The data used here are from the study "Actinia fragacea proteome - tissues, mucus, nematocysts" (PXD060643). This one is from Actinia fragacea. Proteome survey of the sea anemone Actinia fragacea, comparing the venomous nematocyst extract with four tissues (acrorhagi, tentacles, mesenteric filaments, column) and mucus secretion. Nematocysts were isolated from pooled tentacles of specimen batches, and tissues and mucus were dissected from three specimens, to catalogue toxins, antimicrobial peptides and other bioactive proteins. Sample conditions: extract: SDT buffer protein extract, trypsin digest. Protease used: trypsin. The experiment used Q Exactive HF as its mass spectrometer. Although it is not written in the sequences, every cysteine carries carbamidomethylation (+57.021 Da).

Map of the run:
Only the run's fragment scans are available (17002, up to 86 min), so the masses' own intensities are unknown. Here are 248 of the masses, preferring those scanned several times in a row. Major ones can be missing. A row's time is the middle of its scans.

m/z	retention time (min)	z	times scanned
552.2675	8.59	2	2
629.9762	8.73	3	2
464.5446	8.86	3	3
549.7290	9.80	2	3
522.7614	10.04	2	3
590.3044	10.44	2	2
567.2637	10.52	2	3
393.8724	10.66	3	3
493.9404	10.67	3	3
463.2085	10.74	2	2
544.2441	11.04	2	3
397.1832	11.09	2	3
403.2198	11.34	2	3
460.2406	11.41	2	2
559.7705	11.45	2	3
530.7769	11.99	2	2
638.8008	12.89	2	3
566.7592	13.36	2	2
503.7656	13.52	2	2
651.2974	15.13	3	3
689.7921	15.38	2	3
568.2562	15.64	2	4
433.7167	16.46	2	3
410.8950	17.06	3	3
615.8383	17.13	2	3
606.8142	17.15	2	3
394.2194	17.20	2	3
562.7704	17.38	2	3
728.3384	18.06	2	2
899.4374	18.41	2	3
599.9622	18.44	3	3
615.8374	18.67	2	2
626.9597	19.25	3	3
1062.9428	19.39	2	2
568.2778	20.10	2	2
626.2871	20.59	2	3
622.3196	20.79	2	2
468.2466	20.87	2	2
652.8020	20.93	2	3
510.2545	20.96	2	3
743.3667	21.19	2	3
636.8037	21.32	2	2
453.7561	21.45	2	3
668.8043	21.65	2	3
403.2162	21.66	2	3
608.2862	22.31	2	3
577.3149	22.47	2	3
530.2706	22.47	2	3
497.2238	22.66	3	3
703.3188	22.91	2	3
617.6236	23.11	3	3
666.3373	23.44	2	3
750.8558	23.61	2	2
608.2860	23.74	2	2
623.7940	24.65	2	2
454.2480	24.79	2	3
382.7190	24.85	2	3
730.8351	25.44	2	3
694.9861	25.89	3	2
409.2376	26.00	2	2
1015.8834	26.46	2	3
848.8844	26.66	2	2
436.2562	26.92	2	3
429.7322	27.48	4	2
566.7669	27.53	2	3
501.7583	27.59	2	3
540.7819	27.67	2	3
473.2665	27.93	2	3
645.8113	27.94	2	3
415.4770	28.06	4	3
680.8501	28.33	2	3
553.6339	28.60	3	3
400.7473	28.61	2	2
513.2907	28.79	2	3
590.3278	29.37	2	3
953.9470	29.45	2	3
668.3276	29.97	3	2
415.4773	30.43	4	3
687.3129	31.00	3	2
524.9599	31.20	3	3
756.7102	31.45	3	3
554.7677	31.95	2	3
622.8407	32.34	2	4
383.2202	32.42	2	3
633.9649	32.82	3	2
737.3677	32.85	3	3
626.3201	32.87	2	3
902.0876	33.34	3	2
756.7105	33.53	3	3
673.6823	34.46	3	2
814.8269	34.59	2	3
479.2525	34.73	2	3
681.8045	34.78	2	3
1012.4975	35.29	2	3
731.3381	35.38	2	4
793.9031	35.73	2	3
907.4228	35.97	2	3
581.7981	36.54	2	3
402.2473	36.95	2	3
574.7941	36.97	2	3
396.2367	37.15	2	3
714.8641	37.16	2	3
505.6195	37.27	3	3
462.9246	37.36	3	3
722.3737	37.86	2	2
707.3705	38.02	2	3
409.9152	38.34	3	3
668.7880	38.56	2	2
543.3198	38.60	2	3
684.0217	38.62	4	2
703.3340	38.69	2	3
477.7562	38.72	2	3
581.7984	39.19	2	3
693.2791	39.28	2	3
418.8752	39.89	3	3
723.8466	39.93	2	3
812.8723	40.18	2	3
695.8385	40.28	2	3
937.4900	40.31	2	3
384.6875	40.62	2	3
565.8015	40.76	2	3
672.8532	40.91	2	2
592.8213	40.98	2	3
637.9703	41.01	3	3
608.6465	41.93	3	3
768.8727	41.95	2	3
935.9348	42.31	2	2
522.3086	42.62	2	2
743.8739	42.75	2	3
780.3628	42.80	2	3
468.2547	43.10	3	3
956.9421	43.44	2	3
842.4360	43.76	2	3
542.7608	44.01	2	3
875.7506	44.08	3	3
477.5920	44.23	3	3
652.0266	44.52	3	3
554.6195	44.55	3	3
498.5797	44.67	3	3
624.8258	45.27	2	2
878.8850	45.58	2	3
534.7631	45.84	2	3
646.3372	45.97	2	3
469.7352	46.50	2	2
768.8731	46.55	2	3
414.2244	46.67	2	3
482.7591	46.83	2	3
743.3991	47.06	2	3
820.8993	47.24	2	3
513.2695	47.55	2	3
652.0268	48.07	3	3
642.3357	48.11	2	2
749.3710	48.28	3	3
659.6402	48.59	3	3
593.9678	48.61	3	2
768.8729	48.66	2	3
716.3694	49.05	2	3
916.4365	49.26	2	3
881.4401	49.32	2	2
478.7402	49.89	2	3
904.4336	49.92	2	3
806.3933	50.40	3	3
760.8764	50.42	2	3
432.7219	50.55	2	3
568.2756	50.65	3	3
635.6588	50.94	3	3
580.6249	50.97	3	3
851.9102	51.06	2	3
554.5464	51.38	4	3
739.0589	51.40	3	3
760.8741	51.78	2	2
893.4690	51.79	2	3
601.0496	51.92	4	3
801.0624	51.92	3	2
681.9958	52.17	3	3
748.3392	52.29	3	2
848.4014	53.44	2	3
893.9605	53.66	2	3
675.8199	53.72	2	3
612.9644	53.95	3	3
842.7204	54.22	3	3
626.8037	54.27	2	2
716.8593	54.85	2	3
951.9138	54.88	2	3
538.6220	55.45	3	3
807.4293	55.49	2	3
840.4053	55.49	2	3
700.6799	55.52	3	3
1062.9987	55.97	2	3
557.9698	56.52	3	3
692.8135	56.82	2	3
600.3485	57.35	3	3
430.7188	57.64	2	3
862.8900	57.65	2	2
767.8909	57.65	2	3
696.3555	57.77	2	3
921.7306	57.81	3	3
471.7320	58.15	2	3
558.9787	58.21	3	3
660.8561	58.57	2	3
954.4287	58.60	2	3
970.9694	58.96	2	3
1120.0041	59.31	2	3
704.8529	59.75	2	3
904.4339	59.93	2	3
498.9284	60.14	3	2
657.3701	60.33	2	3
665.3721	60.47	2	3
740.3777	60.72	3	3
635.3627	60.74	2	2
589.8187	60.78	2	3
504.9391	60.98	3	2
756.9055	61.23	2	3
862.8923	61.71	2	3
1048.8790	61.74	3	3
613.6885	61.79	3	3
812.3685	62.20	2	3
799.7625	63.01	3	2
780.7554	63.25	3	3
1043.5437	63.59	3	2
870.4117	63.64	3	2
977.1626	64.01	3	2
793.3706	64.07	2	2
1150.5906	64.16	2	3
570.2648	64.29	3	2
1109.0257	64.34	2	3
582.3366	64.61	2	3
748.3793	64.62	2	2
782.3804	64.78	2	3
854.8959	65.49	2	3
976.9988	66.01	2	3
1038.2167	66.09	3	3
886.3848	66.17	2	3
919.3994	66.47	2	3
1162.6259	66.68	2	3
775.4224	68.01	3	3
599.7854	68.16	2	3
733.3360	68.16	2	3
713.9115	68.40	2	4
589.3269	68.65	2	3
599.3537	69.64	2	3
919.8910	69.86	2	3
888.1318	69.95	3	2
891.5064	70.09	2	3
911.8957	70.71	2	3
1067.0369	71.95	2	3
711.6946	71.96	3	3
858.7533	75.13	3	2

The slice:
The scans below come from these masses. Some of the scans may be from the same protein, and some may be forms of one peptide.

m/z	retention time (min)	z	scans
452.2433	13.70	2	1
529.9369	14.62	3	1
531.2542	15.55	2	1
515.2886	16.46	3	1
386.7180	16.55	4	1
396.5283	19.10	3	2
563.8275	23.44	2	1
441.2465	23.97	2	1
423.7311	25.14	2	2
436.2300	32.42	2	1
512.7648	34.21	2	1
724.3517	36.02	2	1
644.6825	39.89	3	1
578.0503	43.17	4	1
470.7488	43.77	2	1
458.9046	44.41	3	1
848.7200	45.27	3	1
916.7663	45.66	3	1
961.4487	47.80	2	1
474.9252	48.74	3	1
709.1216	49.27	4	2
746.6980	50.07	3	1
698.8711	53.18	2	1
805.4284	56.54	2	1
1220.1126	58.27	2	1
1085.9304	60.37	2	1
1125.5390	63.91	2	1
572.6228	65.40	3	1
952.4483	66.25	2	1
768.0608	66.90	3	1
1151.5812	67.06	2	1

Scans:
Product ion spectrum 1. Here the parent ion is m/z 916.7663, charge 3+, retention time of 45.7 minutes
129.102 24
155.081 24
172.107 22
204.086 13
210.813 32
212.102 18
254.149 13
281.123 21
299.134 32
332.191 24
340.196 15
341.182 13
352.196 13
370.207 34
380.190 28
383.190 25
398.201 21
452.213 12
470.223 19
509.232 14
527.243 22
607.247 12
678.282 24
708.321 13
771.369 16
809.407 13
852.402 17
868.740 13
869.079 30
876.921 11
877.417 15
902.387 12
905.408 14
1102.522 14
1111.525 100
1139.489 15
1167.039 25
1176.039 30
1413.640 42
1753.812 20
Proposed sequence: SGPGVEPSGVEPNKPTYFNIACDGAGK - probable, 90%
Source protein: Filamin-A-like (LOC116305872, A0A6P8IWE9, Actinia tenebrosa)
Identified fragments: 1111.53 (y(21)++), 1413.64 (y(13)+), 370.21 (a(5)+), 299.13 (b(4)+), 1176.04 (y(22)++), 380.19 (b(5)-H2O+), 383.19 (PGVE internal), 1167.04 (y(22)-H2O++), 678.28 (y(7)+), 129.10 (y(1)-H2O+), 332.19 (y(4)+), 155.08 (GP internal), 527.24 (b(6)+), 398.20 (b(5)+), 281.12 (b(4)-H2O+), 470.22 (PSGVE internal), 212.10 (PN internal), 771.37 (y(14)++), 877.42 (y(16)++ iso1), 340.20 (PNK internal), 1102.52 (y(21)-H2O++), 509.23 (b(6)-H2O+), 905.41 (y(9)+), 254.15 (PGV internal), 341.18 (PSGV internal), 607.25 (y(6)+), 876.92 (y(16)++)

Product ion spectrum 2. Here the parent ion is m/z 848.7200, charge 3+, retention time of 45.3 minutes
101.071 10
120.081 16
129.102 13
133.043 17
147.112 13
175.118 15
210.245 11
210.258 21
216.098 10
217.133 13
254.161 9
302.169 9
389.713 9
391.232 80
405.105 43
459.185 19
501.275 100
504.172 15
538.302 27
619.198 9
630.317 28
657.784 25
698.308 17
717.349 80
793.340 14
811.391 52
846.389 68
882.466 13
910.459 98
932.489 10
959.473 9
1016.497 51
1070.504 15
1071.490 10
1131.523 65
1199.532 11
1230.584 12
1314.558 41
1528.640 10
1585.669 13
Proposed sequence: RPGEEEIVCEDVDGLESEPTQR - secure, 99%
Source protein: Filamin-A-like (LOC116305872, A0A6P8IWE9, Actinia tenebrosa)
Identified fragments: 501.28 (y(4)+), 910.46 (b(8)+), 717.35 (y(6)+), 846.39 (y(7)+), 1131.52 (y(10)+), 811.39 (b(7)+), 1016.50 (y(9)+), 405.11 (CED internal), 1314.56 (b(11)+), 630.32 (y(5)+), 657.78 (b(11)++), 133.04 (imm C(cam)), 698.31 (b(6)+), 504.17 (VCED internal), 175.12 (y(1)+), 793.34 (b(14)++), 882.47 (a(8)+), 1585.67 (b(14)+), 1230.58 (y(11)+), 1199.53 (b(10)+), 1528.64 (b(13)+), 101.07 (imm Q), 959.47 (y(8)+), 254.16 (b(2)+)

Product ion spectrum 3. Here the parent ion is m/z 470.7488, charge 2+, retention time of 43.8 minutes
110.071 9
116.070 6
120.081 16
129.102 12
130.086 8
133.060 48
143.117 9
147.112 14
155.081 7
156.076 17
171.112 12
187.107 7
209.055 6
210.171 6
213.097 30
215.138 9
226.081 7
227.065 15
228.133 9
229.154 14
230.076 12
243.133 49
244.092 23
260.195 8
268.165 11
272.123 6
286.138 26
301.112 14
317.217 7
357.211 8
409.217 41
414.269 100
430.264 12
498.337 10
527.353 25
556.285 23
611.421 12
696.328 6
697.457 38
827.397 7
Proposed sequence: LGDVFPVGH - secure, 99%
Source protein: Filamin-A-like (LOC116305872, A0A6P8IWE9, Actinia tenebrosa)
Identified fragments: 409.22 (y(4)+), 213.10 (y(2)+), 286.14 (b(3)+), 556.29 (y(5)+), 156.08 (y(1)+), 120.08 (imm F), 171.11 (b(2)+), 110.07 (imm H), 143.12 (a(2)+), 827.40 (y(8)+), 272.12 (GDV internal)

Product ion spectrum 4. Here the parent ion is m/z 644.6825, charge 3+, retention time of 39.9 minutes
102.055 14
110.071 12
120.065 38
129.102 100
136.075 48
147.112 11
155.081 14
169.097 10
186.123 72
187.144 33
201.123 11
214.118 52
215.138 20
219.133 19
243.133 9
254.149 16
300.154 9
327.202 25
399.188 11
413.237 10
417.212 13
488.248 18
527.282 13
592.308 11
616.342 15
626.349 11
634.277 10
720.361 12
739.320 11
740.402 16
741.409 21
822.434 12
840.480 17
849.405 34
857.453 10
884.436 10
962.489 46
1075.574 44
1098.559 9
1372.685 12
Proposed sequence: TIKPDSVVEEKPGVYAVT - probable, 90%
Source protein: Filamin-A-like (LOC116305872, A0A6P8IWE9, Actinia tenebrosa)
Identified fragments: 136.08 (imm Y), 120.07 (y(1)+), 187.14 (a(2)+), 741.41 (b(7)+), 215.14 (b(2)+), 219.13 (y(2)+), 488.25 (PGVYA internal), 840.48 (b(8)+), 740.40 (b(14)++), 254.15 (PGV internal), 102.06 (y(1)-H2O+), 417.21 (PGVY internal), 399.19 (PDSV internal), 201.12 (y(2)-H2O+), 857.45 (b(16)++), 1098.56 (b(10)+)

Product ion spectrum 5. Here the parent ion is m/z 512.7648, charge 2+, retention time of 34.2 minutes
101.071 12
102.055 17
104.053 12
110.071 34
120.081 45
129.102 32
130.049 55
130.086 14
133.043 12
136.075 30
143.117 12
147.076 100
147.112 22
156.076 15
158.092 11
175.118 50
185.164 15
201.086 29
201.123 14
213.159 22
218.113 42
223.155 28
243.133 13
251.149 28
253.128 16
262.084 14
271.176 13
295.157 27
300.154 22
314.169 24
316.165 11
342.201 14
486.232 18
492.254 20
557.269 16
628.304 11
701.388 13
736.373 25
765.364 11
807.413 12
Proposed sequence: HIPGSPFAAQ - secure, 99%
Source protein: Filamin-A-like (LOC116305872, A0A6P8IWE9, Actinia tenebrosa)
Identified fragments: 147.08 (y(1)+), 130.05 (y(1)-NH3+), 120.08 (imm F), 218.11 (y(2)+), 110.07 (imm H), 201.09 (y(2)-NH3+), 251.15 (b(2)+), 223.16 (a(2)+), 295.16 (b(6)++), 736.37 (b(7)+), 492.25 (b(5)+), 486.23 (PGSPF internal), 557.27 (PGSPFA internal), 101.07 (imm Q), 807.41 (b(8)+), 316.17 (PFA internal)

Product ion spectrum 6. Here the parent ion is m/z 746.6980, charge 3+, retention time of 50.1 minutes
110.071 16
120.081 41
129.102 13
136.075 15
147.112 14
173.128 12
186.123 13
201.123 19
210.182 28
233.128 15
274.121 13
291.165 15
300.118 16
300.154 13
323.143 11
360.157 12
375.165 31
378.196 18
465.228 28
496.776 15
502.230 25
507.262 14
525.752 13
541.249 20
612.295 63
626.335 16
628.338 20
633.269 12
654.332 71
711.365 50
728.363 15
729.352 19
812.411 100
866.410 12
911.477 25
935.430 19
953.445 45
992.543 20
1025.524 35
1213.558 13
Proposed sequence: FAGQHIPDSPYNVTVFSSSGK - secure, 99%
Source protein: Filamin-A-like (LOC116305872, A0A6P8IWE9, Actinia tenebrosa)
Identified fragments: 812.41 (y(8)+), 654.33 (b(6)+), 612.30 (y(6)+), 711.37 (y(7)+), 953.45 (b(9)+), 120.08 (imm F), 1025.52 (y(10)+), 375.17 (PYN internal), 465.23 (y(5)+), 911.48 (y(9)+), 541.25 (b(5)+), 201.12 (VT internal), 935.43 (b(9)-H2O+), 378.20 (y(4)+), 300.12 (PDS internal), 626.34 (a(6)+), 110.07 (imm H), 291.17 (y(3)+), 136.08 (imm Y), 147.11 (y(1)+), 525.75 (b(10)++), 186.12 (y(2)-H2O+), 1213.56 (b(11)+), 129.10 (y(1)-H2O+), 866.41 (b(8)+), 173.13 (VT-CO internal), 323.14 (GQH internal)

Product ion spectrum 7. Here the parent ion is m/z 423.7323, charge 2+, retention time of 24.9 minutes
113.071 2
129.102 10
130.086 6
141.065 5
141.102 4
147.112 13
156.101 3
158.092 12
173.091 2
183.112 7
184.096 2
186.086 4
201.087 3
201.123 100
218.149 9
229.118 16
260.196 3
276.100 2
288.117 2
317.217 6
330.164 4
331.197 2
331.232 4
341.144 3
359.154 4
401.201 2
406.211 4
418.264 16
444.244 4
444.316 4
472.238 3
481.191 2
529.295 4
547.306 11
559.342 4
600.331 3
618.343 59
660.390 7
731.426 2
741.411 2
Proposed sequence: DLAETGLK - secure, 99%
Source protein: Filamin-A-like (LOC116305872, A0A6P8IWE9, Actinia tenebrosa)
Identified fragments: 201.12 (a(2)+), 618.34 (y(6)+), 229.12 (b(2)+), 418.26 (y(4)+), 147.11 (y(1)+), 547.31 (y(5)+), 129.10 (y(1)-H2O+), 317.22 (y(3)+), 130.09 (y(1)-NH3+), 359.15 (AETG internal), 529.30 (y(5)-H2O+), 201.09 (AE internal), 260.20 (y(2)+), 600.33 (y(6)-H2O+), 731.43 (y(7)+), 288.12 (ETG internal), 401.20 (ETGL internal), 173.09 (AE-CO internal)

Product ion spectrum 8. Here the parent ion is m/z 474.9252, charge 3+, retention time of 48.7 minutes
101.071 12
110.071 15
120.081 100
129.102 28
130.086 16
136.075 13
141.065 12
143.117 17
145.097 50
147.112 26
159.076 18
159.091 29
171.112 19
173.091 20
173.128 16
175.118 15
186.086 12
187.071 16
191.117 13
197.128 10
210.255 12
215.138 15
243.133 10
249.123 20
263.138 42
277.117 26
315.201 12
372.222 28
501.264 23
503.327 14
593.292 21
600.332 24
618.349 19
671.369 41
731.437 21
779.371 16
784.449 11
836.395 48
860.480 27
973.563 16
Proposed sequence: DAGPGGLAIAVEGPAK - secure, 99%
Source protein: Filamin-A-like (LOC116305872, A0A6P8IWE9, Actinia tenebrosa)
Identified fragments: 671.37 (y(7)+), 372.22 (y(4)+), 129.10 (y(1)-H2O+), 147.11 (y(1)+), 600.33 (y(6)+), 501.26 (y(5)+), 159.08 (a(2)+), 187.07 (b(2)+), 130.09 (y(1)-NH3+), 315.20 (y(3)+), 784.45 (y(8)+)

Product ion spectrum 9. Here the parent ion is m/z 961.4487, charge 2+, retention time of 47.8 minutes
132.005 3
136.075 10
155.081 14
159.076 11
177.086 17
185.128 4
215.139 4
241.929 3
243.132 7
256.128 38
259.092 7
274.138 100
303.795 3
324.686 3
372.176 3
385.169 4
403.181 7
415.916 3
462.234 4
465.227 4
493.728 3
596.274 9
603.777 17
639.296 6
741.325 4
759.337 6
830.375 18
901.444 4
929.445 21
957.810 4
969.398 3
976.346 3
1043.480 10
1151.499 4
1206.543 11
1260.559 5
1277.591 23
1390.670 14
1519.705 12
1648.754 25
Proposed sequence: HTGSNVYAVNYALEEPGT - secure, 99%
Source protein: Filamin-A-like (LOC116305872, A0A6P8IWE9, Actinia tenebrosa)
Identified fragments: 274.14 (y(3)+), 256.13 (y(3)-H2O+), 1648.75 (b(15)+), 1277.59 (b(12)+), 929.45 (b(9)+), 830.38 (b(8)+), 177.09 (y(2)+), 603.78 (b(11)++), 155.08 (PG internal), 1390.67 (b(13)+), 1519.71 (b(14)+), 1206.54 (b(11)+), 159.08 (y(2)-H2O+), 136.08 (imm Y), 1043.48 (b(10)+), 596.27 (b(6)+), 403.18 (y(4)+), 243.13 (LE internal), 259.09 (EE internal), 759.34 (b(7)+), 639.30 (b(12)++), 1260.56 (b(12)-NH3+), 385.17 (y(4)-H2O+), 901.44 (a(9)+), 465.23 (b(9)++), 185.13 (AL internal), 215.14 (LE-CO internal), 741.33 (b(7)-H2O+), 462.23 (NYAL internal), 372.18 (LEE internal)

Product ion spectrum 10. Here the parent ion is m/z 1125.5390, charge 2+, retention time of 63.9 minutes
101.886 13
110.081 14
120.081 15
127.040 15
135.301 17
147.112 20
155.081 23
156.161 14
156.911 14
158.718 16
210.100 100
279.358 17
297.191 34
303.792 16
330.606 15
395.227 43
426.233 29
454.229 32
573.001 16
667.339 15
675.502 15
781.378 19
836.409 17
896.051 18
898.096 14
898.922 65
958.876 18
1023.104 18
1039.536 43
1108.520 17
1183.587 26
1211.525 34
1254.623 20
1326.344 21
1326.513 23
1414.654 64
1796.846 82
Proposed sequence: GPGLEPEGVCAGSPAEFTVFTK - probable, 90%
Source protein: Filamin-A-like (LOC116305872, A0A6P8IWE9, Actinia tenebrosa)
Identified fragments: 1796.85 (y(17)+), 898.92 (y(17)++), 1414.65 (y(13)+), 395.23 (y(3)+), 1039.54 (y(9)+), 1211.53 (b(13)+), 454.23 (b(5)+), 426.23 (a(5)+), 1183.59 (y(11)+), 155.08 (b(2)+), 147.11 (y(1)+), 1254.62 (y(12)+), 836.41 (b(9)+), 120.08 (imm F)

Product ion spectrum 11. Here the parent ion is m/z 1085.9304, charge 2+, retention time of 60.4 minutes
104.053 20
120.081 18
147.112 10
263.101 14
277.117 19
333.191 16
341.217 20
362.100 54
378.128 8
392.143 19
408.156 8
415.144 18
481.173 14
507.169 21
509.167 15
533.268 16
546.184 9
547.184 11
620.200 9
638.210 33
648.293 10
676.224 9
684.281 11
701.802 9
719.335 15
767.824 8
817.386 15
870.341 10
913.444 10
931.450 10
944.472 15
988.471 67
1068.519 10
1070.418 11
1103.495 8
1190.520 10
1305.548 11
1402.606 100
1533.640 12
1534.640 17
Proposed sequence: MDDFEMPDSDPTAADAEWK - secure, 99%
Source protein: Filamin-A-like (LOC116305872, A0A6P8IWE9, Actinia tenebrosa)
Identified fragments: 1402.61 (y(13)+), 988.47 (y(9)+), 362.10 (b(3)+), 638.21 (b(5)+), 507.17 (DDFE internal), 104.05 (imm M), 277.12 (FE internal), 392.14 (DFE internal), 120.08 (imm F), 415.14 (PDSD internal), 1534.64 (y(14)+ iso1), 533.27 (y(4)+), 333.19 (y(2)+), 509.17 (b(4)+), 719.34 (y(6)+), 263.10 (DF internal), 481.17 (a(4)+), 1533.64 (y(14)+), 1305.55 (y(12)+), 648.29 (y(5)+), 1190.52 (y(11)+), 147.11 (y(1)+), 620.20 (b(5)-H2O+), 701.80 (y(13)++), 1103.50 (y(10)+), 408.16 (FEM internal), 378.13 (DDF internal)

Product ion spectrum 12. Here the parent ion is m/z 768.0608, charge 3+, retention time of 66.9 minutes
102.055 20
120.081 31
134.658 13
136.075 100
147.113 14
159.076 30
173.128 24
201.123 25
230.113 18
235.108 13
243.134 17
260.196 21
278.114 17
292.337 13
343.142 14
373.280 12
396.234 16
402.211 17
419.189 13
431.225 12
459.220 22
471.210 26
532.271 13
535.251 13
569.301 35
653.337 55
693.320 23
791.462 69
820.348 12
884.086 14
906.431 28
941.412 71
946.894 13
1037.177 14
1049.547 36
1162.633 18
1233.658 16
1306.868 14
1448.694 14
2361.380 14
Proposed sequence: TGSNVYAVNYALEEPGTYILK - secure, 99%
Source protein: Filamin-A-like (LOC116305872, A0A6P8IWE9, Actinia tenebrosa)
Identified fragments: 136.08 (imm Y), 791.46 (y(7)+), 1049.55 (y(9)+), 159.08 (b(2)+), 906.43 (b(9)+), 693.32 (b(7)+), 459.22 (b(5)+), 260.20 (y(2)+), 102.06 (imm E), 1162.63 (y(10)+), 278.11 (NY internal), 243.13 (LE internal), 1233.66 (y(11)+), 396.23 (y(7)++), 147.11 (y(1)+), 419.19 (PGTY internal), 235.11 (YA internal), 532.27 (PGTYI internal), 431.23 (a(5)+), 373.28 (y(3)+)

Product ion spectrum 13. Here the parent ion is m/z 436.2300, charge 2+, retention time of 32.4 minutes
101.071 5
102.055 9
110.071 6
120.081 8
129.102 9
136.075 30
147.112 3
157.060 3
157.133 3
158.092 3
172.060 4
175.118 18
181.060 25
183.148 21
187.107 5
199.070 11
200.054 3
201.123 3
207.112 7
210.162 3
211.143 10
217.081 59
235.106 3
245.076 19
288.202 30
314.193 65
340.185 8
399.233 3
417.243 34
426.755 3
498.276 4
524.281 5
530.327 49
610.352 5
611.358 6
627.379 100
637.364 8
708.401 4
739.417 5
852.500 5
Proposed sequence: DEPLELR - secure, 99%
Source protein: Filamin-A-like (LOC116305872, A0A6P8IWE9, Actinia tenebrosa)
Identified fragments: 627.38 (y(5)+), 314.19 (y(5)++), 217.08 (a(2)+), 530.33 (y(4)+), 417.24 (y(3)+), 288.20 (y(2)+), 183.15 (PL-CO internal), 245.08 (b(2)+), 175.12 (y(1)+), 211.14 (PL internal), 102.06 (imm E), 340.19 (EPL internal), 610.35 (y(5)-NH3+), 158.09 (y(1)-NH3+), 399.23 (y(3)-H2O+)

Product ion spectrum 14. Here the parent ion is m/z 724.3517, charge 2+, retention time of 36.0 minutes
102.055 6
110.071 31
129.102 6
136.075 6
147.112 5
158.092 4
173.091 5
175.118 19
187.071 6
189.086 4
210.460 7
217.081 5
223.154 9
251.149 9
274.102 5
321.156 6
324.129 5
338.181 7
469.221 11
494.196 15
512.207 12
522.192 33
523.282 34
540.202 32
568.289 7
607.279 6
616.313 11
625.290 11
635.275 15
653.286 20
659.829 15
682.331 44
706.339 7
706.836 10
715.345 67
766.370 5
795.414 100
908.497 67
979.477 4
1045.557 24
Proposed sequence: ESGEHIINVMYR - secure, 99%
Source protein: Filamin-A-like (LOC116305872, A0A6P8IWE9, Actinia tenebrosa)
Identified fragments: 795.41 (y(6)+), 908.50 (y(7)+), 715.35 (precursor-H2O++), 682.33 (y(5)+), 523.28 (y(8)++), 522.19 (b(5)-H2O+), 540.20 (b(5)+), 110.07 (imm H), 1045.56 (y(8)+), 653.29 (b(6)+), 175.12 (y(1)+), 635.28 (b(6)-H2O+), 659.83 (y(11)++), 512.21 (a(5)+), 469.22 (y(3)+), 616.31 (y(10)++), 625.29 (a(6)+), 223.15 (HI-CO internal), 251.15 (HI internal), 338.18 (y(2)+), 568.29 (y(4)+), 187.07 (GE internal), 136.08 (imm Y), 102.06 (a(1)+), 321.16 (y(2)-NH3+), 324.13 (GEH internal), 766.37 (b(7)+), 274.10 (b(3)+), 217.08 (b(2)+), 189.09 (a(2)+), 979.48 (b(9)+), 158.09 (y(1)-NH3+)

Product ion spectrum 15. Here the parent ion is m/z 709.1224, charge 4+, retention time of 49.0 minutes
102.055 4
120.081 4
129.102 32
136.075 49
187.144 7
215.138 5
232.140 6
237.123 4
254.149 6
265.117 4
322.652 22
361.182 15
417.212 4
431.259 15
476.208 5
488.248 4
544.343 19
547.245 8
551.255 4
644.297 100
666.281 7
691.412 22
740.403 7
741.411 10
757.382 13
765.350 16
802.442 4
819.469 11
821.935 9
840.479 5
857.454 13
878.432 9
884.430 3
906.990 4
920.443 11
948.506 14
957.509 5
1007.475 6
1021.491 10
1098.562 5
Compared with scan 4, the neutral mass is about 901.43 Da heavier. Recurring here: scan 4's b(2)+, b(7)+, b(8)+, b(10)+, b(14)++ and b(16)++. Moved by the same mass: that scan's y(1)+ to 1021.49 (y(9)+ here).
Proposed sequence: TIKPDSVVEEKPGVYAVTYLPADEGR - secure, 99%
Source protein: Filamin-A-like (LOC116305872, A0A6P8IWE9, Actinia tenebrosa)
Identified fragments: 644.30 (y(6)+), 136.08 (imm Y), 322.65 (y(6)++), 361.18 (y(3)+), 948.51 (b(18)-H2O++), 857.45 (b(16)++), 757.38 (y(7)+), 920.44 (y(8)+), 741.41 (b(7)+), 1021.49 (y(9)+), 821.94 (b(15)++), 547.25 (y(5)+), 187.14 (a(2)+), 740.40 (b(14)++), 232.14 (y(2)+), 254.15 (PGV internal), 476.21 (y(4)+), 840.48 (b(8)+), 1098.56 (b(10)+), 215.14 (b(2)+), 957.51 (b(18)++), 102.06 (imm E), 906.99 (b(17)++), 488.25 (PGVYA internal), 265.12 (y(5)-H2O++), 417.21 (PGVY internal)

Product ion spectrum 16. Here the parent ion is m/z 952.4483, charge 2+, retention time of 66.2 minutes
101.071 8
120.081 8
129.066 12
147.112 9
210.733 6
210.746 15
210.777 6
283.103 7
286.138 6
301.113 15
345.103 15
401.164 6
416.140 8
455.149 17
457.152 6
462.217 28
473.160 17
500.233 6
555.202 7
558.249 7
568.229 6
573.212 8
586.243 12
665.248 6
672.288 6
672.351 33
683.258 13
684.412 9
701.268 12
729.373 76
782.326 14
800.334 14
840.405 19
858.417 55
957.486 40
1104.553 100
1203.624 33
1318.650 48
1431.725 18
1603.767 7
Proposed sequence: GAGDGDLDVFVEGPLGEEK - secure, 99%
Source protein: Filamin-A-like (LOC116305872, A0A6P8IWE9, Actinia tenebrosa)
Identified fragments: 1104.55 (y(10)+), 729.37 (y(7)+), 858.42 (y(8)+), 1318.65 (y(12)+), 957.49 (y(9)+), 672.35 (y(6)+), 1203.62 (y(11)+), 462.22 (y(4)+), 840.41 (y(8)-H2O+), 1431.73 (y(13)+), 455.15 (b(6)-H2O+), 473.16 (b(6)+), 301.11 (b(4)+), 345.10 (GDGD internal), 800.33 (b(9)+), 782.33 (b(9)-H2O+), 683.26 (b(8)-H2O+), 701.27 (b(8)+), 586.24 (b(7)+), 129.07 (b(2)+), 147.11 (y(1)+), 120.08 (imm F), 101.07 (a(2)+), 283.10 (b(4)-H2O+), 558.25 (a(7)+), 1603.77 (y(15)+), 286.14 (GDL internal), 568.23 (b(7)-H2O+), 401.16 (DGDL internal)

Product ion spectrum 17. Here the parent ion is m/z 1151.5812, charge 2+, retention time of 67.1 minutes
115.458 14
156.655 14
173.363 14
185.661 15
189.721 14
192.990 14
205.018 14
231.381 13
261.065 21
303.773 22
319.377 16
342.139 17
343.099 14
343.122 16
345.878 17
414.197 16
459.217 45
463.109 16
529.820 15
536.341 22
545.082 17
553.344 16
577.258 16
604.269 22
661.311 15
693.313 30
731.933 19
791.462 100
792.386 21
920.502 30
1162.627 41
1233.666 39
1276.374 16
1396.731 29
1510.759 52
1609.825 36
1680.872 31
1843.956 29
Same neutral mass as scan 12, in a different charge state and at about the same time. Shared peaks include that scan's b(5)+, b(7)+, y(7)+, y(10)+ and y(11)+.
Proposed sequence: TGSNVYAVNYALEEPGTYILK - secure, 99%
Source protein: Filamin-A-like (LOC116305872, A0A6P8IWE9, Actinia tenebrosa)
Identified fragments: 791.46 (y(7)+), 1510.76 (y(13)+), 459.22 (b(5)+), 1162.63 (y(10)+), 1233.67 (y(11)+), 1609.83 (y(14)+), 1680.87 (y(15)+), 920.50 (y(8)+), 693.31 (b(7)+), 1396.73 (y(12)+), 536.34 (y(4)+), 604.27 (b(6)-H2O+), 792.39 (b(8)+), 342.14 (b(4)-H2O+), 343.12 (b(4)-NH3+)

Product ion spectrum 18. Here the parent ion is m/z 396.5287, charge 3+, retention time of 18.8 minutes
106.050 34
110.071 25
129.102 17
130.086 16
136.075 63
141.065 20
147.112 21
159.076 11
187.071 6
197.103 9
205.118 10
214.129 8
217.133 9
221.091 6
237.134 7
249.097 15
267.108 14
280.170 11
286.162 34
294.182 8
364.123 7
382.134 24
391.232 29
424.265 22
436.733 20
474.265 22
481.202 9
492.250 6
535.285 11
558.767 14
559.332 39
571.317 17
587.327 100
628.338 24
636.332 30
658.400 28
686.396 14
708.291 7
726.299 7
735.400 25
Proposed sequence: ADEHVTGSPFK - secure, 99%
Source protein: Filamin-A-like (LOC116305872, A0A6P8IWE9, Actinia tenebrosa)
Identified fragments: 636.33 (y(6)+), 391.23 (y(3)+), 110.07 (imm H), 735.40 (y(7)+), 382.13 (DEH internal), 147.11 (y(1)+), 436.73 (y(8)++), 129.10 (y(1)-H2O+), 130.09 (y(1)-NH3+), 558.77 (y(10)++), 535.29 (y(5)+), 159.08 (a(2)+), 481.20 (DEHV internal), 294.18 (y(2)+), 364.12 (DEH-H2O internal), 187.07 (b(2)+), 492.25 (y(9)-H2O++)

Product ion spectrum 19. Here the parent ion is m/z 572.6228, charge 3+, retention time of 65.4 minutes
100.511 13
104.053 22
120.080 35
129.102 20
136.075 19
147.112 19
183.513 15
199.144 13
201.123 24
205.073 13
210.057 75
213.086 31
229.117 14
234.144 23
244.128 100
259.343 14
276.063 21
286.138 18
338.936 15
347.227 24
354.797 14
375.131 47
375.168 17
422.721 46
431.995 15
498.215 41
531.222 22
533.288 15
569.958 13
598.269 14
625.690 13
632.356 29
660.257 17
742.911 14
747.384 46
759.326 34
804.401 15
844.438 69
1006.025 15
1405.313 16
Proposed sequence: VCDVGLDIPDVADISK - secure, 99%
Source protein: Filamin-A-like (LOC116305872, A0A6P8IWE9, Actinia tenebrosa)
Identified fragments: 844.44 (y(8)+), 375.13 (b(3)+), 747.38 (y(7)+), 422.72 (y(8)++), 498.22 (PDVAD internal), 759.33 (b(7)+), 632.36 (y(6)+), 347.23 (y(3)+), 234.14 (y(2)+), 531.22 (b(5)+), 129.10 (y(1)-H2O+), 147.11 (y(1)+), 286.14 (GLD internal), 533.29 (y(5)+)

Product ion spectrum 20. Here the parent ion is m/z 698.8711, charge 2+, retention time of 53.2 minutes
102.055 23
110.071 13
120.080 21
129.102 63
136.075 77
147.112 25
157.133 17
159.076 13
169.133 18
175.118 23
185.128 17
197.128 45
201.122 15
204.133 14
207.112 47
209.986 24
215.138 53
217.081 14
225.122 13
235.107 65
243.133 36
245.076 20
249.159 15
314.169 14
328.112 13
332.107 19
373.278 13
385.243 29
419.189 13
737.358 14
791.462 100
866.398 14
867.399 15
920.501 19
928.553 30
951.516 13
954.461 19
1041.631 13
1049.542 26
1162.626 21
Against scan 17, this peptide measures about 905.42 Da lighter. Recurring here: that scan's y(7)+, y(8)+ and y(10)+.
Proposed sequence: YALEEPGTYILK - secure, 99%
Source protein: Filamin-A-like (LOC116305872, A0A6P8IWE9, Actinia tenebrosa)
Identified fragments: 791.46 (y(7)+), 136.08 (imm Y), 235.11 (b(2)+), 129.10 (y(1)-H2O+), 207.11 (a(2)+), 1049.54 (y(9)+), 147.11 (y(1)+), 102.06 (imm E), 1162.63 (y(10)+), 920.50 (y(8)+), 314.17 (ALE internal), 373.28 (y(3)+), 419.19 (PGTY internal)

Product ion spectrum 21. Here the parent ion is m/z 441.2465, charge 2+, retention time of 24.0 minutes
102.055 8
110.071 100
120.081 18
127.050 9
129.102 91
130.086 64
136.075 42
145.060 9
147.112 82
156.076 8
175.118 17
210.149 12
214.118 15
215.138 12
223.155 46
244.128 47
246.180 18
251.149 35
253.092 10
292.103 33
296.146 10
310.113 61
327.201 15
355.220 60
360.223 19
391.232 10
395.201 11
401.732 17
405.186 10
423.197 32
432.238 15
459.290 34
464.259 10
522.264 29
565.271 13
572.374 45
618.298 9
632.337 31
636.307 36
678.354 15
Proposed sequence: GDHLVNVK - secure, 99%
Source protein: Filamin-A-like (LOC116305872, A0A6P8IWE9, Actinia tenebrosa)
Identified fragments: 110.07 (imm H), 129.10 (y(1)-H2O+), 147.11 (y(1)+), 130.09 (y(1)-NH3+), 310.11 (b(3)+), 355.22 (y(6)++), 223.16 (HL-CO internal), 572.37 (y(5)+), 636.31 (b(6)+), 251.15 (HL internal), 459.29 (y(4)+), 292.10 (b(3)-H2O+), 423.20 (b(4)+), 522.26 (b(5)+), 360.22 (y(3)+), 246.18 (y(2)+), 327.20 (LVN internal), 214.12 (VN internal), 432.24 (precursor-H2O++), 395.20 (a(4)+), 464.26 (HLVN internal), 253.09 (DH internal), 405.19 (b(4)-H2O+), 618.30 (b(6)-H2O+), 145.06 (a(2)+)

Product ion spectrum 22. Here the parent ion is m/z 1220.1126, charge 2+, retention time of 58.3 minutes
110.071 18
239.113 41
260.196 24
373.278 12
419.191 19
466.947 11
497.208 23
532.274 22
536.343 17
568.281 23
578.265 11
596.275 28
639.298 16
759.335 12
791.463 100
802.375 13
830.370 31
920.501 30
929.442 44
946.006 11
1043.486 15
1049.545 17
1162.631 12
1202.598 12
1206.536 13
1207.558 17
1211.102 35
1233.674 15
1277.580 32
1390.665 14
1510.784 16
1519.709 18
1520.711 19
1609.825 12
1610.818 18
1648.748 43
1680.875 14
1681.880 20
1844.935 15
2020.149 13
Compared with scan 12, the neutral mass is about 137.05 Da heavier. Shared peaks include scan 12's y(2)+, y(3)+, y(7)+, y(9)+, y(10)+ and y(11)+. Shifted by that mass: that scan's b(5)+ to 596.28 (b(6)+ here), b(7)+ to 830.37 (b(8)+ here), b(9)+ to 1043.49 (b(10)+ here).
Proposed sequence: HTGSNVYAVNYALEEPGTYILK - secure, 99%
Source protein: Filamin-A-like (LOC116305872, A0A6P8IWE9, Actinia tenebrosa)
Identified fragments: 791.46 (y(7)+), 929.44 (b(9)+), 1648.75 (b(15)+), 239.11 (b(2)+), 1211.10 (precursor-H2O++), 1277.58 (b(12)+), 830.37 (b(8)+), 920.50 (y(8)+), 596.28 (b(6)+), 260.20 (y(2)+), 568.28 (a(6)+), 497.21 (b(5)+), 532.27 (PGTYI internal), 1681.88 (y(15)+ iso1), 1520.71 (b(14)+ iso1), 419.19 (PGTY internal), 1519.71 (b(14)+), 1610.82 (y(14)+ iso1), 110.07 (imm H), 1049.55 (y(9)+), 536.34 (y(4)+), 1510.78 (y(13)+), 639.30 (b(12)++), 1043.49 (b(10)+), 1233.67 (y(11)+), 1390.67 (b(13)+), 1680.88 (y(15)+), 1206.54 (b(11)+), 802.38 (a(8)+), 373.28 (y(3)+), 759.34 (b(7)+), 1609.83 (y(14)+), 1162.63 (y(10)+), 578.27 (b(6)-H2O+)

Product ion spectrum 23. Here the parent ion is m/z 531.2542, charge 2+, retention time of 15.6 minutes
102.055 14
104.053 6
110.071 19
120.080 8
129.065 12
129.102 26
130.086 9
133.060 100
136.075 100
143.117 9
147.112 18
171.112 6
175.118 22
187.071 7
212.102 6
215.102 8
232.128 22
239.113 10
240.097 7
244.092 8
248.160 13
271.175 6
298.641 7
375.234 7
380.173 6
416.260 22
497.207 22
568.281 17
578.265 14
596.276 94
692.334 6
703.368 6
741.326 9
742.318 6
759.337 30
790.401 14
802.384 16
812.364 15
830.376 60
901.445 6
Against scan 9, the neutral mass is about 860.39 Da lighter. Shared peaks include scan 9's b(6)+, b(7)+ and b(8)+.
Proposed sequence: HTGSNVYAVN - secure, 99%
Source protein: Filamin-A-like (LOC116305872, A0A6P8IWE9, Actinia tenebrosa)
Identified fragments: 136.08 (imm Y), 133.06 (y(1)+), 596.28 (b(6)+), 830.38 (b(8)+), 759.34 (b(7)+), 232.13 (y(2)+), 497.21 (b(5)+), 110.07 (imm H), 568.28 (a(6)+), 802.38 (a(8)+), 812.36 (b(8)-H2O+), 578.27 (b(6)-H2O+), 239.11 (b(2)+), 143.12 (AV-CO internal), 741.33 (b(7)-H2O+), 215.10 (y(2)-NH3+), 298.64 (b(6)++), 380.17 (b(7)++), 171.11 (AV internal), 742.32 (b(7)-NH3+)

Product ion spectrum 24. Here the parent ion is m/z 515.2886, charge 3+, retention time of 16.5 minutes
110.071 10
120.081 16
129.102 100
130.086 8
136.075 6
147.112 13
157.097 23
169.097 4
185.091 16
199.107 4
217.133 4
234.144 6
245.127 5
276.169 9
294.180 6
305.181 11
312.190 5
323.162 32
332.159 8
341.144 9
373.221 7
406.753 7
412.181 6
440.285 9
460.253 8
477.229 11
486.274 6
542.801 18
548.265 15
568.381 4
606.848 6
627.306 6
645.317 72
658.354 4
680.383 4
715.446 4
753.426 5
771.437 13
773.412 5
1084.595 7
Proposed sequence: SPFKPTIKPAGDASK - secure, 99%
Source protein: Filamin-A-like (LOC116305872, A0A6P8IWE9, Actinia tenebrosa)
Identified fragments: 129.10 (y(1)-H2O+), 645.32 (y(7)+), 323.16 (y(7)++), 157.10 (a(2)+), 542.80 (y(11)++), 185.09 (b(2)+), 120.08 (imm F), 548.27 (y(6)+), 147.11 (y(1)+), 771.44 (b(7)+), 477.23 (y(5)+), 305.18 (y(3)+), 440.29 (KPTI internal), 341.14 (PAGD internal), 276.17 (FK internal), 130.09 (y(1)-NH3+), 332.16 (b(3)+), 460.25 (b(4)+), 1084.60 (y(11)+), 373.22 (PFK internal), 627.31 (y(7)-H2O+), 606.85 (y(12)++), 234.14 (y(2)+), 294.18 (PTI-H2O internal), 486.27 (y(14)+++), 412.18 (PAGDA internal), 753.43 (b(7)-H2O+), 773.41 (y(8)+), 312.19 (PTI internal), 245.13 (PF internal), 658.35 (b(6)+), 199.11 (PT internal), 680.38 (y(13)++), 169.10 (PA internal), 217.13 (PF-CO internal)

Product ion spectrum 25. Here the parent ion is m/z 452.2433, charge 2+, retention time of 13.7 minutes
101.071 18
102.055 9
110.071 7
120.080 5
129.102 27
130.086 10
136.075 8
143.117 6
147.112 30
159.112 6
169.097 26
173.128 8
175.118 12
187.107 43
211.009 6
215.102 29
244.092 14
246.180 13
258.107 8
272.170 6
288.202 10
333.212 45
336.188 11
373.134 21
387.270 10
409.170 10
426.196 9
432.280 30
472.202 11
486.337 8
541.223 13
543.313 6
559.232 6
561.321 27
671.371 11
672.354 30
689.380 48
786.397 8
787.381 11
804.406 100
Proposed sequence: VDQEVSVK - secure, 99%
Source protein: Filamin-A-like (LOC116305872, A0A6P8IWE9, Actinia tenebrosa)
Identified fragments: 804.41 (y(7)+), 689.38 (y(6)+), 333.21 (y(3)+), 187.11 (a(2)+), 147.11 (y(1)+), 672.35 (y(6)-NH3+), 432.28 (y(4)+), 215.10 (b(2)+), 561.32 (y(5)+), 129.10 (y(1)-H2O+), 373.13 (DQE internal), 101.07 (imm Q), 244.09 (DQ internal), 246.18 (y(2)+), 336.19 (y(6)-H2O++), 671.37 (y(6)-H2O+), 787.38 (y(7)-NH3+), 472.20 (b(4)+), 130.09 (y(1)-NH3+), 102.06 (imm E), 258.11 (QE internal), 786.40 (y(7)-H2O+), 543.31 (y(5)-H2O+)

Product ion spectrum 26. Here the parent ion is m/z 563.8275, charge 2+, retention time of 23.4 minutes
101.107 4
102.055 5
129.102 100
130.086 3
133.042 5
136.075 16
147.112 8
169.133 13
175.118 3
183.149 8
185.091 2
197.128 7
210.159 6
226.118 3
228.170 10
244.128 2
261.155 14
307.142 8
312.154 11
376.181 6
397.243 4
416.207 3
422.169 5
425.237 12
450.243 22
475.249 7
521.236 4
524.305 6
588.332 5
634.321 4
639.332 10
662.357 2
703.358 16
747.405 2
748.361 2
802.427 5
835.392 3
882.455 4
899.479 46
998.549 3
Proposed sequence: KVPVDIVDNK - secure, 99%
Source protein: Filamin-A-like (LOC116305872, A0A6P8IWE9, Actinia tenebrosa)
Identified fragments: 129.10 (y(1)-H2O+), 899.48 (y(8)+), 450.24 (y(8)++), 703.36 (y(6)+), 261.16 (y(2)+), 169.13 (VP-CO internal), 425.24 (b(8)-NH3++), 312.15 (PVD internal), 639.33 (PVDIVD internal), 228.17 (b(2)+), 147.11 (y(1)+), 197.13 (VP internal), 475.25 (y(4)+), 210.16 (b(2)-H2O+), 376.18 (y(3)+), 524.31 (PVDIV internal), 802.43 (y(7)+), 588.33 (y(5)+), 101.11 (a(1)+), 882.46 (y(8)-NH3+), 130.09 (y(1)-NH3+), 998.55 (y(9)+), 244.13 (y(2)-NH3+)

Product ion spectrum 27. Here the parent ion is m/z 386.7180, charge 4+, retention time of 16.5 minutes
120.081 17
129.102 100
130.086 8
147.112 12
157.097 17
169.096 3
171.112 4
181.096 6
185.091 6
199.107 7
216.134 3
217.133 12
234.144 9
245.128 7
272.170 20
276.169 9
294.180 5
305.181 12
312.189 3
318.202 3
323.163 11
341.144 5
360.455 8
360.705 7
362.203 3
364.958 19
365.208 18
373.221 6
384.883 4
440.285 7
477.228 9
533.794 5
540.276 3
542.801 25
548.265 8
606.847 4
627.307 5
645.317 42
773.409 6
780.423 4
The same neutral mass as scan 24, in a different charge state and at about the same time. The peaks in common include that scan's y(3)+, y(5)+, y(6)+, y(7)+, y(7)++, y(8)+, y(11)++ and y(12)++.
Proposed sequence: SPFKPTIKPAGDASK - secure, 99%
Source protein: Filamin-A-like (LOC116305872, A0A6P8IWE9, Actinia tenebrosa)
Identified fragments: 129.10 (y(1)-H2O+), 645.32 (y(7)+), 542.80 (y(11)++), 364.96 (y(14)++++), 365.21 (y(14)++++ iso1), 120.08 (imm F), 157.10 (a(2)+), 217.13 (PF-CO internal), 305.18 (y(3)+), 147.11 (y(1)+), 323.16 (y(7)++), 477.23 (y(5)+), 234.14 (y(2)+), 276.17 (FK internal), 130.09 (y(1)-NH3+), 548.27 (y(6)+), 199.11 (PT internal), 245.13 (PF internal), 440.29 (KPTI internal), 373.22 (PFK internal), 181.10 (PT-H2O internal), 773.41 (y(8)+), 185.09 (b(2)+), 627.31 (y(7)-H2O+), 294.18 (PTI-H2O internal), 341.14 (PAGD internal), 533.79 (y(11)-H2O++), 171.11 (PT-CO internal), 606.85 (y(12)++), 216.13 (y(2)-H2O+), 312.19 (PTI internal), 169.10 (PA internal), 362.20 (y(11)+++), 540.28 (b(5)-NH3+)

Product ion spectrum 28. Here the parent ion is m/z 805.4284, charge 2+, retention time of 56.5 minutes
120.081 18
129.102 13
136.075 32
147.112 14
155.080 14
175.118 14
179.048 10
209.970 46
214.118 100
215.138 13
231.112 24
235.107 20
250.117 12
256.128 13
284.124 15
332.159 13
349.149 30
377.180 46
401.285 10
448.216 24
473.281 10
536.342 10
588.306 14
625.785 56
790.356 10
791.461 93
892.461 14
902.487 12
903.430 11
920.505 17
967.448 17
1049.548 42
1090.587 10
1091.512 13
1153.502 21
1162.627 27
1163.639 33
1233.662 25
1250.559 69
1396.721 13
Relative to scan 20, the neutral mass is about 213.11 Da heavier. Shared peaks include that scan's y(1)+, y(7)+, y(8)+, y(9)+ and y(10)+. Shifted by that mass: scan 20's b(2)+ to 448.22 (b(4)+ here).
Proposed sequence: VNYALEEPGTYILK - secure, 99%
Source protein: Filamin-A-like (LOC116305872, A0A6P8IWE9, Actinia tenebrosa)
Identified fragments: 214.12 (b(2)+), 791.46 (y(7)+), 377.18 (b(3)+), 1049.55 (y(9)+), 1163.64 (y(10)+ iso1), 136.08 (imm Y), 349.15 (NYA internal), 1162.63 (y(10)+), 1233.66 (y(11)+), 448.22 (b(4)+), 235.11 (YA internal), 920.51 (y(8)+), 284.12 (EPG internal), 147.11 (y(1)+), 155.08 (PG internal), 1396.72 (y(12)+), 256.13 (PGT internal), 129.10 (y(1)-H2O+), 902.49 (y(8)-H2O+), 536.34 (y(4)+)

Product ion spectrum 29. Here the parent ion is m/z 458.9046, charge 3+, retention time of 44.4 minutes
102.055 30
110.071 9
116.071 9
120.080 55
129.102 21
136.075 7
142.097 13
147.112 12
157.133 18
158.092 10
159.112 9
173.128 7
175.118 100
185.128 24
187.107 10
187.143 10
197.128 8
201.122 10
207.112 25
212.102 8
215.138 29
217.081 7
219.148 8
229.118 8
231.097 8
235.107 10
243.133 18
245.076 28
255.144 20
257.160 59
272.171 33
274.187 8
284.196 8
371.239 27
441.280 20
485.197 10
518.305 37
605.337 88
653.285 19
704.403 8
Proposed sequence: NPDGTVSVSFVPR - secure, 99%
Source protein: Filamin-A-like (LOC116305872, A0A6P8IWE9, Actinia tenebrosa)
Identified fragments: 175.12 (y(1)+), 605.34 (y(5)+), 120.08 (imm F), 518.31 (y(4)+), 272.17 (y(2)+), 371.24 (y(3)+), 207.11 (SF-CO internal), 255.14 (y(2)-NH3+), 653.29 (b(7)-H2O+), 187.11 (VS internal), 201.12 (TV internal), 235.11 (SF internal), 158.09 (y(1)-NH3+), 485.20 (b(5)+), 159.11 (VS-CO internal), 197.13 (VP internal), 212.10 (b(2)+), 704.40 (y(6)+), 173.13 (TV-CO internal)

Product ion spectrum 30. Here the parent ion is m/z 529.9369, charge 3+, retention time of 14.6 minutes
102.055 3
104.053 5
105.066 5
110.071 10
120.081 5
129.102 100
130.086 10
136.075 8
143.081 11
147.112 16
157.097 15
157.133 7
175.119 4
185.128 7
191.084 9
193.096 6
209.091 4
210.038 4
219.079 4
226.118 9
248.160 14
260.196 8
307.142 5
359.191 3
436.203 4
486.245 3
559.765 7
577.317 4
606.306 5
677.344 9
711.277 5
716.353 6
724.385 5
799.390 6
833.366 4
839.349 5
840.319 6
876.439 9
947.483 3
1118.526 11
Proposed sequence: GVANKPCHFTVETK - secure, 99%
Source protein: Filamin-A-like (LOC116305872, A0A6P8IWE9, Actinia tenebrosa)
Identified fragments: 129.10 (a(2)+), 147.11 (y(1)+), 157.10 (b(2)+), 248.16 (y(2)+), 1118.53 (y(9)+), 110.07 (imm H), 130.09 (y(1)-NH3+), 559.77 (y(9)++), 716.35 (y(12)++), 606.31 (b(11)++), 120.08 (imm F), 724.39 (y(6)+), 577.32 (y(5)+), 359.19 (y(3)-H2O+), 102.06 (imm E)

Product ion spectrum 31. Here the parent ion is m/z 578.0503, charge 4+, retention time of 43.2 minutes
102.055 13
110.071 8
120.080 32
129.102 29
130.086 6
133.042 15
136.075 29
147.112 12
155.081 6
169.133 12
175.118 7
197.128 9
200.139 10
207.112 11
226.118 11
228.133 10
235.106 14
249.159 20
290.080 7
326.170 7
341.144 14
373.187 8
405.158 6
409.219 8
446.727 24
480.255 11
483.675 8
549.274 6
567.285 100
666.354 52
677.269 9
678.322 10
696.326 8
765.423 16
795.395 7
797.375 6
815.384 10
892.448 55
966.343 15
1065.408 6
Proposed sequence: LNEKDNTLGVSFVPVEPGEHK - probable, 90%
Source protein: Filamin-A-like (LOC116305872, A0A6P8IWE9, Actinia tenebrosa)
Identified fragments: 567.29 (y(5)+), 892.45 (y(8)+), 120.08 (imm F), 129.10 (y(1)-H2O+), 446.73 (y(8)++), 235.11 (SF internal), 102.06 (imm E), 169.13 (VP-CO internal), 147.11 (y(1)+), 207.11 (y(3)++), 815.38 (b(7)+), 228.13 (b(2)+), 200.14 (a(2)+), 678.32 (y(6)-H2O+), 197.13 (VP internal), 110.07 (imm H), 696.33 (y(6)+), 326.17 (PVE internal), 795.40 (y(7)+), 155.08 (PG internal), 549.27 (y(5)-H2O+), 130.09 (y(1)-NH3+), 797.38 (b(7)-H2O+)
Further peaks fit a co-eluting peptide: CKDCLCEVVSAYAR [z=3] - 175.12 (y(1)+), 409.22 (y(3)+), 480.26 (y(4)+), 666.35 (y(6)+), 677.27 (b(5)+), 765.42 (y(7)+), 966.34 (b(7)+), 1065.41 (b(8)+)

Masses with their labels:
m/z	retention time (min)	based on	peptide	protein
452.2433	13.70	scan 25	VDQEVSVK	Filamin-A-like (A0A6P8IWE9)
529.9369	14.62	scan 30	GVANKPCHFTVETK	Filamin-A-like (A0A6P8IWE9)
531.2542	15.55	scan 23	HTGSNVYAVN	Filamin-A-like (A0A6P8IWE9)
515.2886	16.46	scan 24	SPFKPTIKPAGDASK	Filamin-A-like (A0A6P8IWE9)
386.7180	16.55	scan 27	SPFKPTIKPAGDASK	Filamin-A-like (A0A6P8IWE9)
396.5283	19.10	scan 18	ADEHVTGSPFK	Filamin-A-like (A0A6P8IWE9)
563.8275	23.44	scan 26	KVPVDIVDNK	Filamin-A-like (A0A6P8IWE9)
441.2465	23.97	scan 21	GDHLVNVK	Filamin-A-like (A0A6P8IWE9)
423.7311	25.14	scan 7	DLAETGLK	Filamin-A-like (A0A6P8IWE9)
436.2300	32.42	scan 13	DEPLELR	Filamin-A-like (A0A6P8IWE9)
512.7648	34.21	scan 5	HIPGSPFAAQ	Filamin-A-like (A0A6P8IWE9)
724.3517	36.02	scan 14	ESGEHIINVMYR	Filamin-A-like (A0A6P8IWE9)
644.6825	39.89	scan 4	TIKPDSVVEEKPGVYAVT	Filamin-A-like (A0A6P8IWE9)
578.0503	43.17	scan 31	LNEKDNTLGVSFVPVEPGEHK	Filamin-A-like (A0A6P8IWE9)
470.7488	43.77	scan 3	LGDVFPVGH	Filamin-A-like (A0A6P8IWE9)
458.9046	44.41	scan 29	NPDGTVSVSFVPR	Filamin-A-like (A0A6P8IWE9)
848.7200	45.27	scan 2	RPGEEEIVCEDVDGLESEPTQR	Filamin-A-like (A0A6P8IWE9)
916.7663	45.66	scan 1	SGPGVEPSGVEPNKPTYFNIACDGAGK	Filamin-A-like (A0A6P8IWE9)
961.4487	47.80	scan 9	HTGSNVYAVNYALEEPGT	Filamin-A-like (A0A6P8IWE9)
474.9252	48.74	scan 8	DAGPGGLAIAVEGPAK	Filamin-A-like (A0A6P8IWE9)
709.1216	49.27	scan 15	TIKPDSVVEEKPGVYAVTYLPADEGR	Filamin-A-like (A0A6P8IWE9)
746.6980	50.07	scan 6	FAGQHIPDSPYNVTVFSSSGK	Filamin-A-like (A0A6P8IWE9)
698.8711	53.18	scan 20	YALEEPGTYILK	Filamin-A-like (A0A6P8IWE9)
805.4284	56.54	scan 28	VNYALEEPGTYILK	Filamin-A-like (A0A6P8IWE9)
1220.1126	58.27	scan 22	HTGSNVYAVNYALEEPGTYILK	Filamin-A-like (A0A6P8IWE9)
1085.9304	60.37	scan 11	MDDFEMPDSDPTAADAEWK	Filamin-A-like (A0A6P8IWE9)
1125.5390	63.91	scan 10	GPGLEPEGVCAGSPAEFTVFTK	Filamin-A-like (A0A6P8IWE9)
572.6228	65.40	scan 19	VCDVGLDIPDVADISK	Filamin-A-like (A0A6P8IWE9)
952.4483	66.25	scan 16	GAGDGDLDVFVEGPLGEEK	Filamin-A-like (A0A6P8IWE9)
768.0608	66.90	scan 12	TGSNVYAVNYALEEPGTYILK	Filamin-A-like (A0A6P8IWE9)
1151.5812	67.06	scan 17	TGSNVYAVNYALEEPGTYILK	Filamin-A-like (A0A6P8IWE9)

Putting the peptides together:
- Scans 1, 2, 3, 4, 5, 6, 7, 8, 9, 10, 11, 12, 13, 14, 15, 16, 17, 18, 19, 20, 21, 22, 23, 24, 25, 26, 27, 28, 29, 30 and 31: 29 peptides of Filamin-A-like (LOC116305872, A0A6P8IWE9, Actinia tenebrosa). These scans cover residues 6-24, 311-318, 493-511, 573-586, 660-681, 699-708, 944-970, 1273-1298, 1409-1423, 1693-1702, 1722-1737, 1750-1756, 1800-1808, 1846-1858, 2114-2134, 2409-2419, 2424-2445, 2510-2521, 2569-2584, 2644-2651, 2703-2710, 2805-2825 and 2885-2906 of its 2923 residues.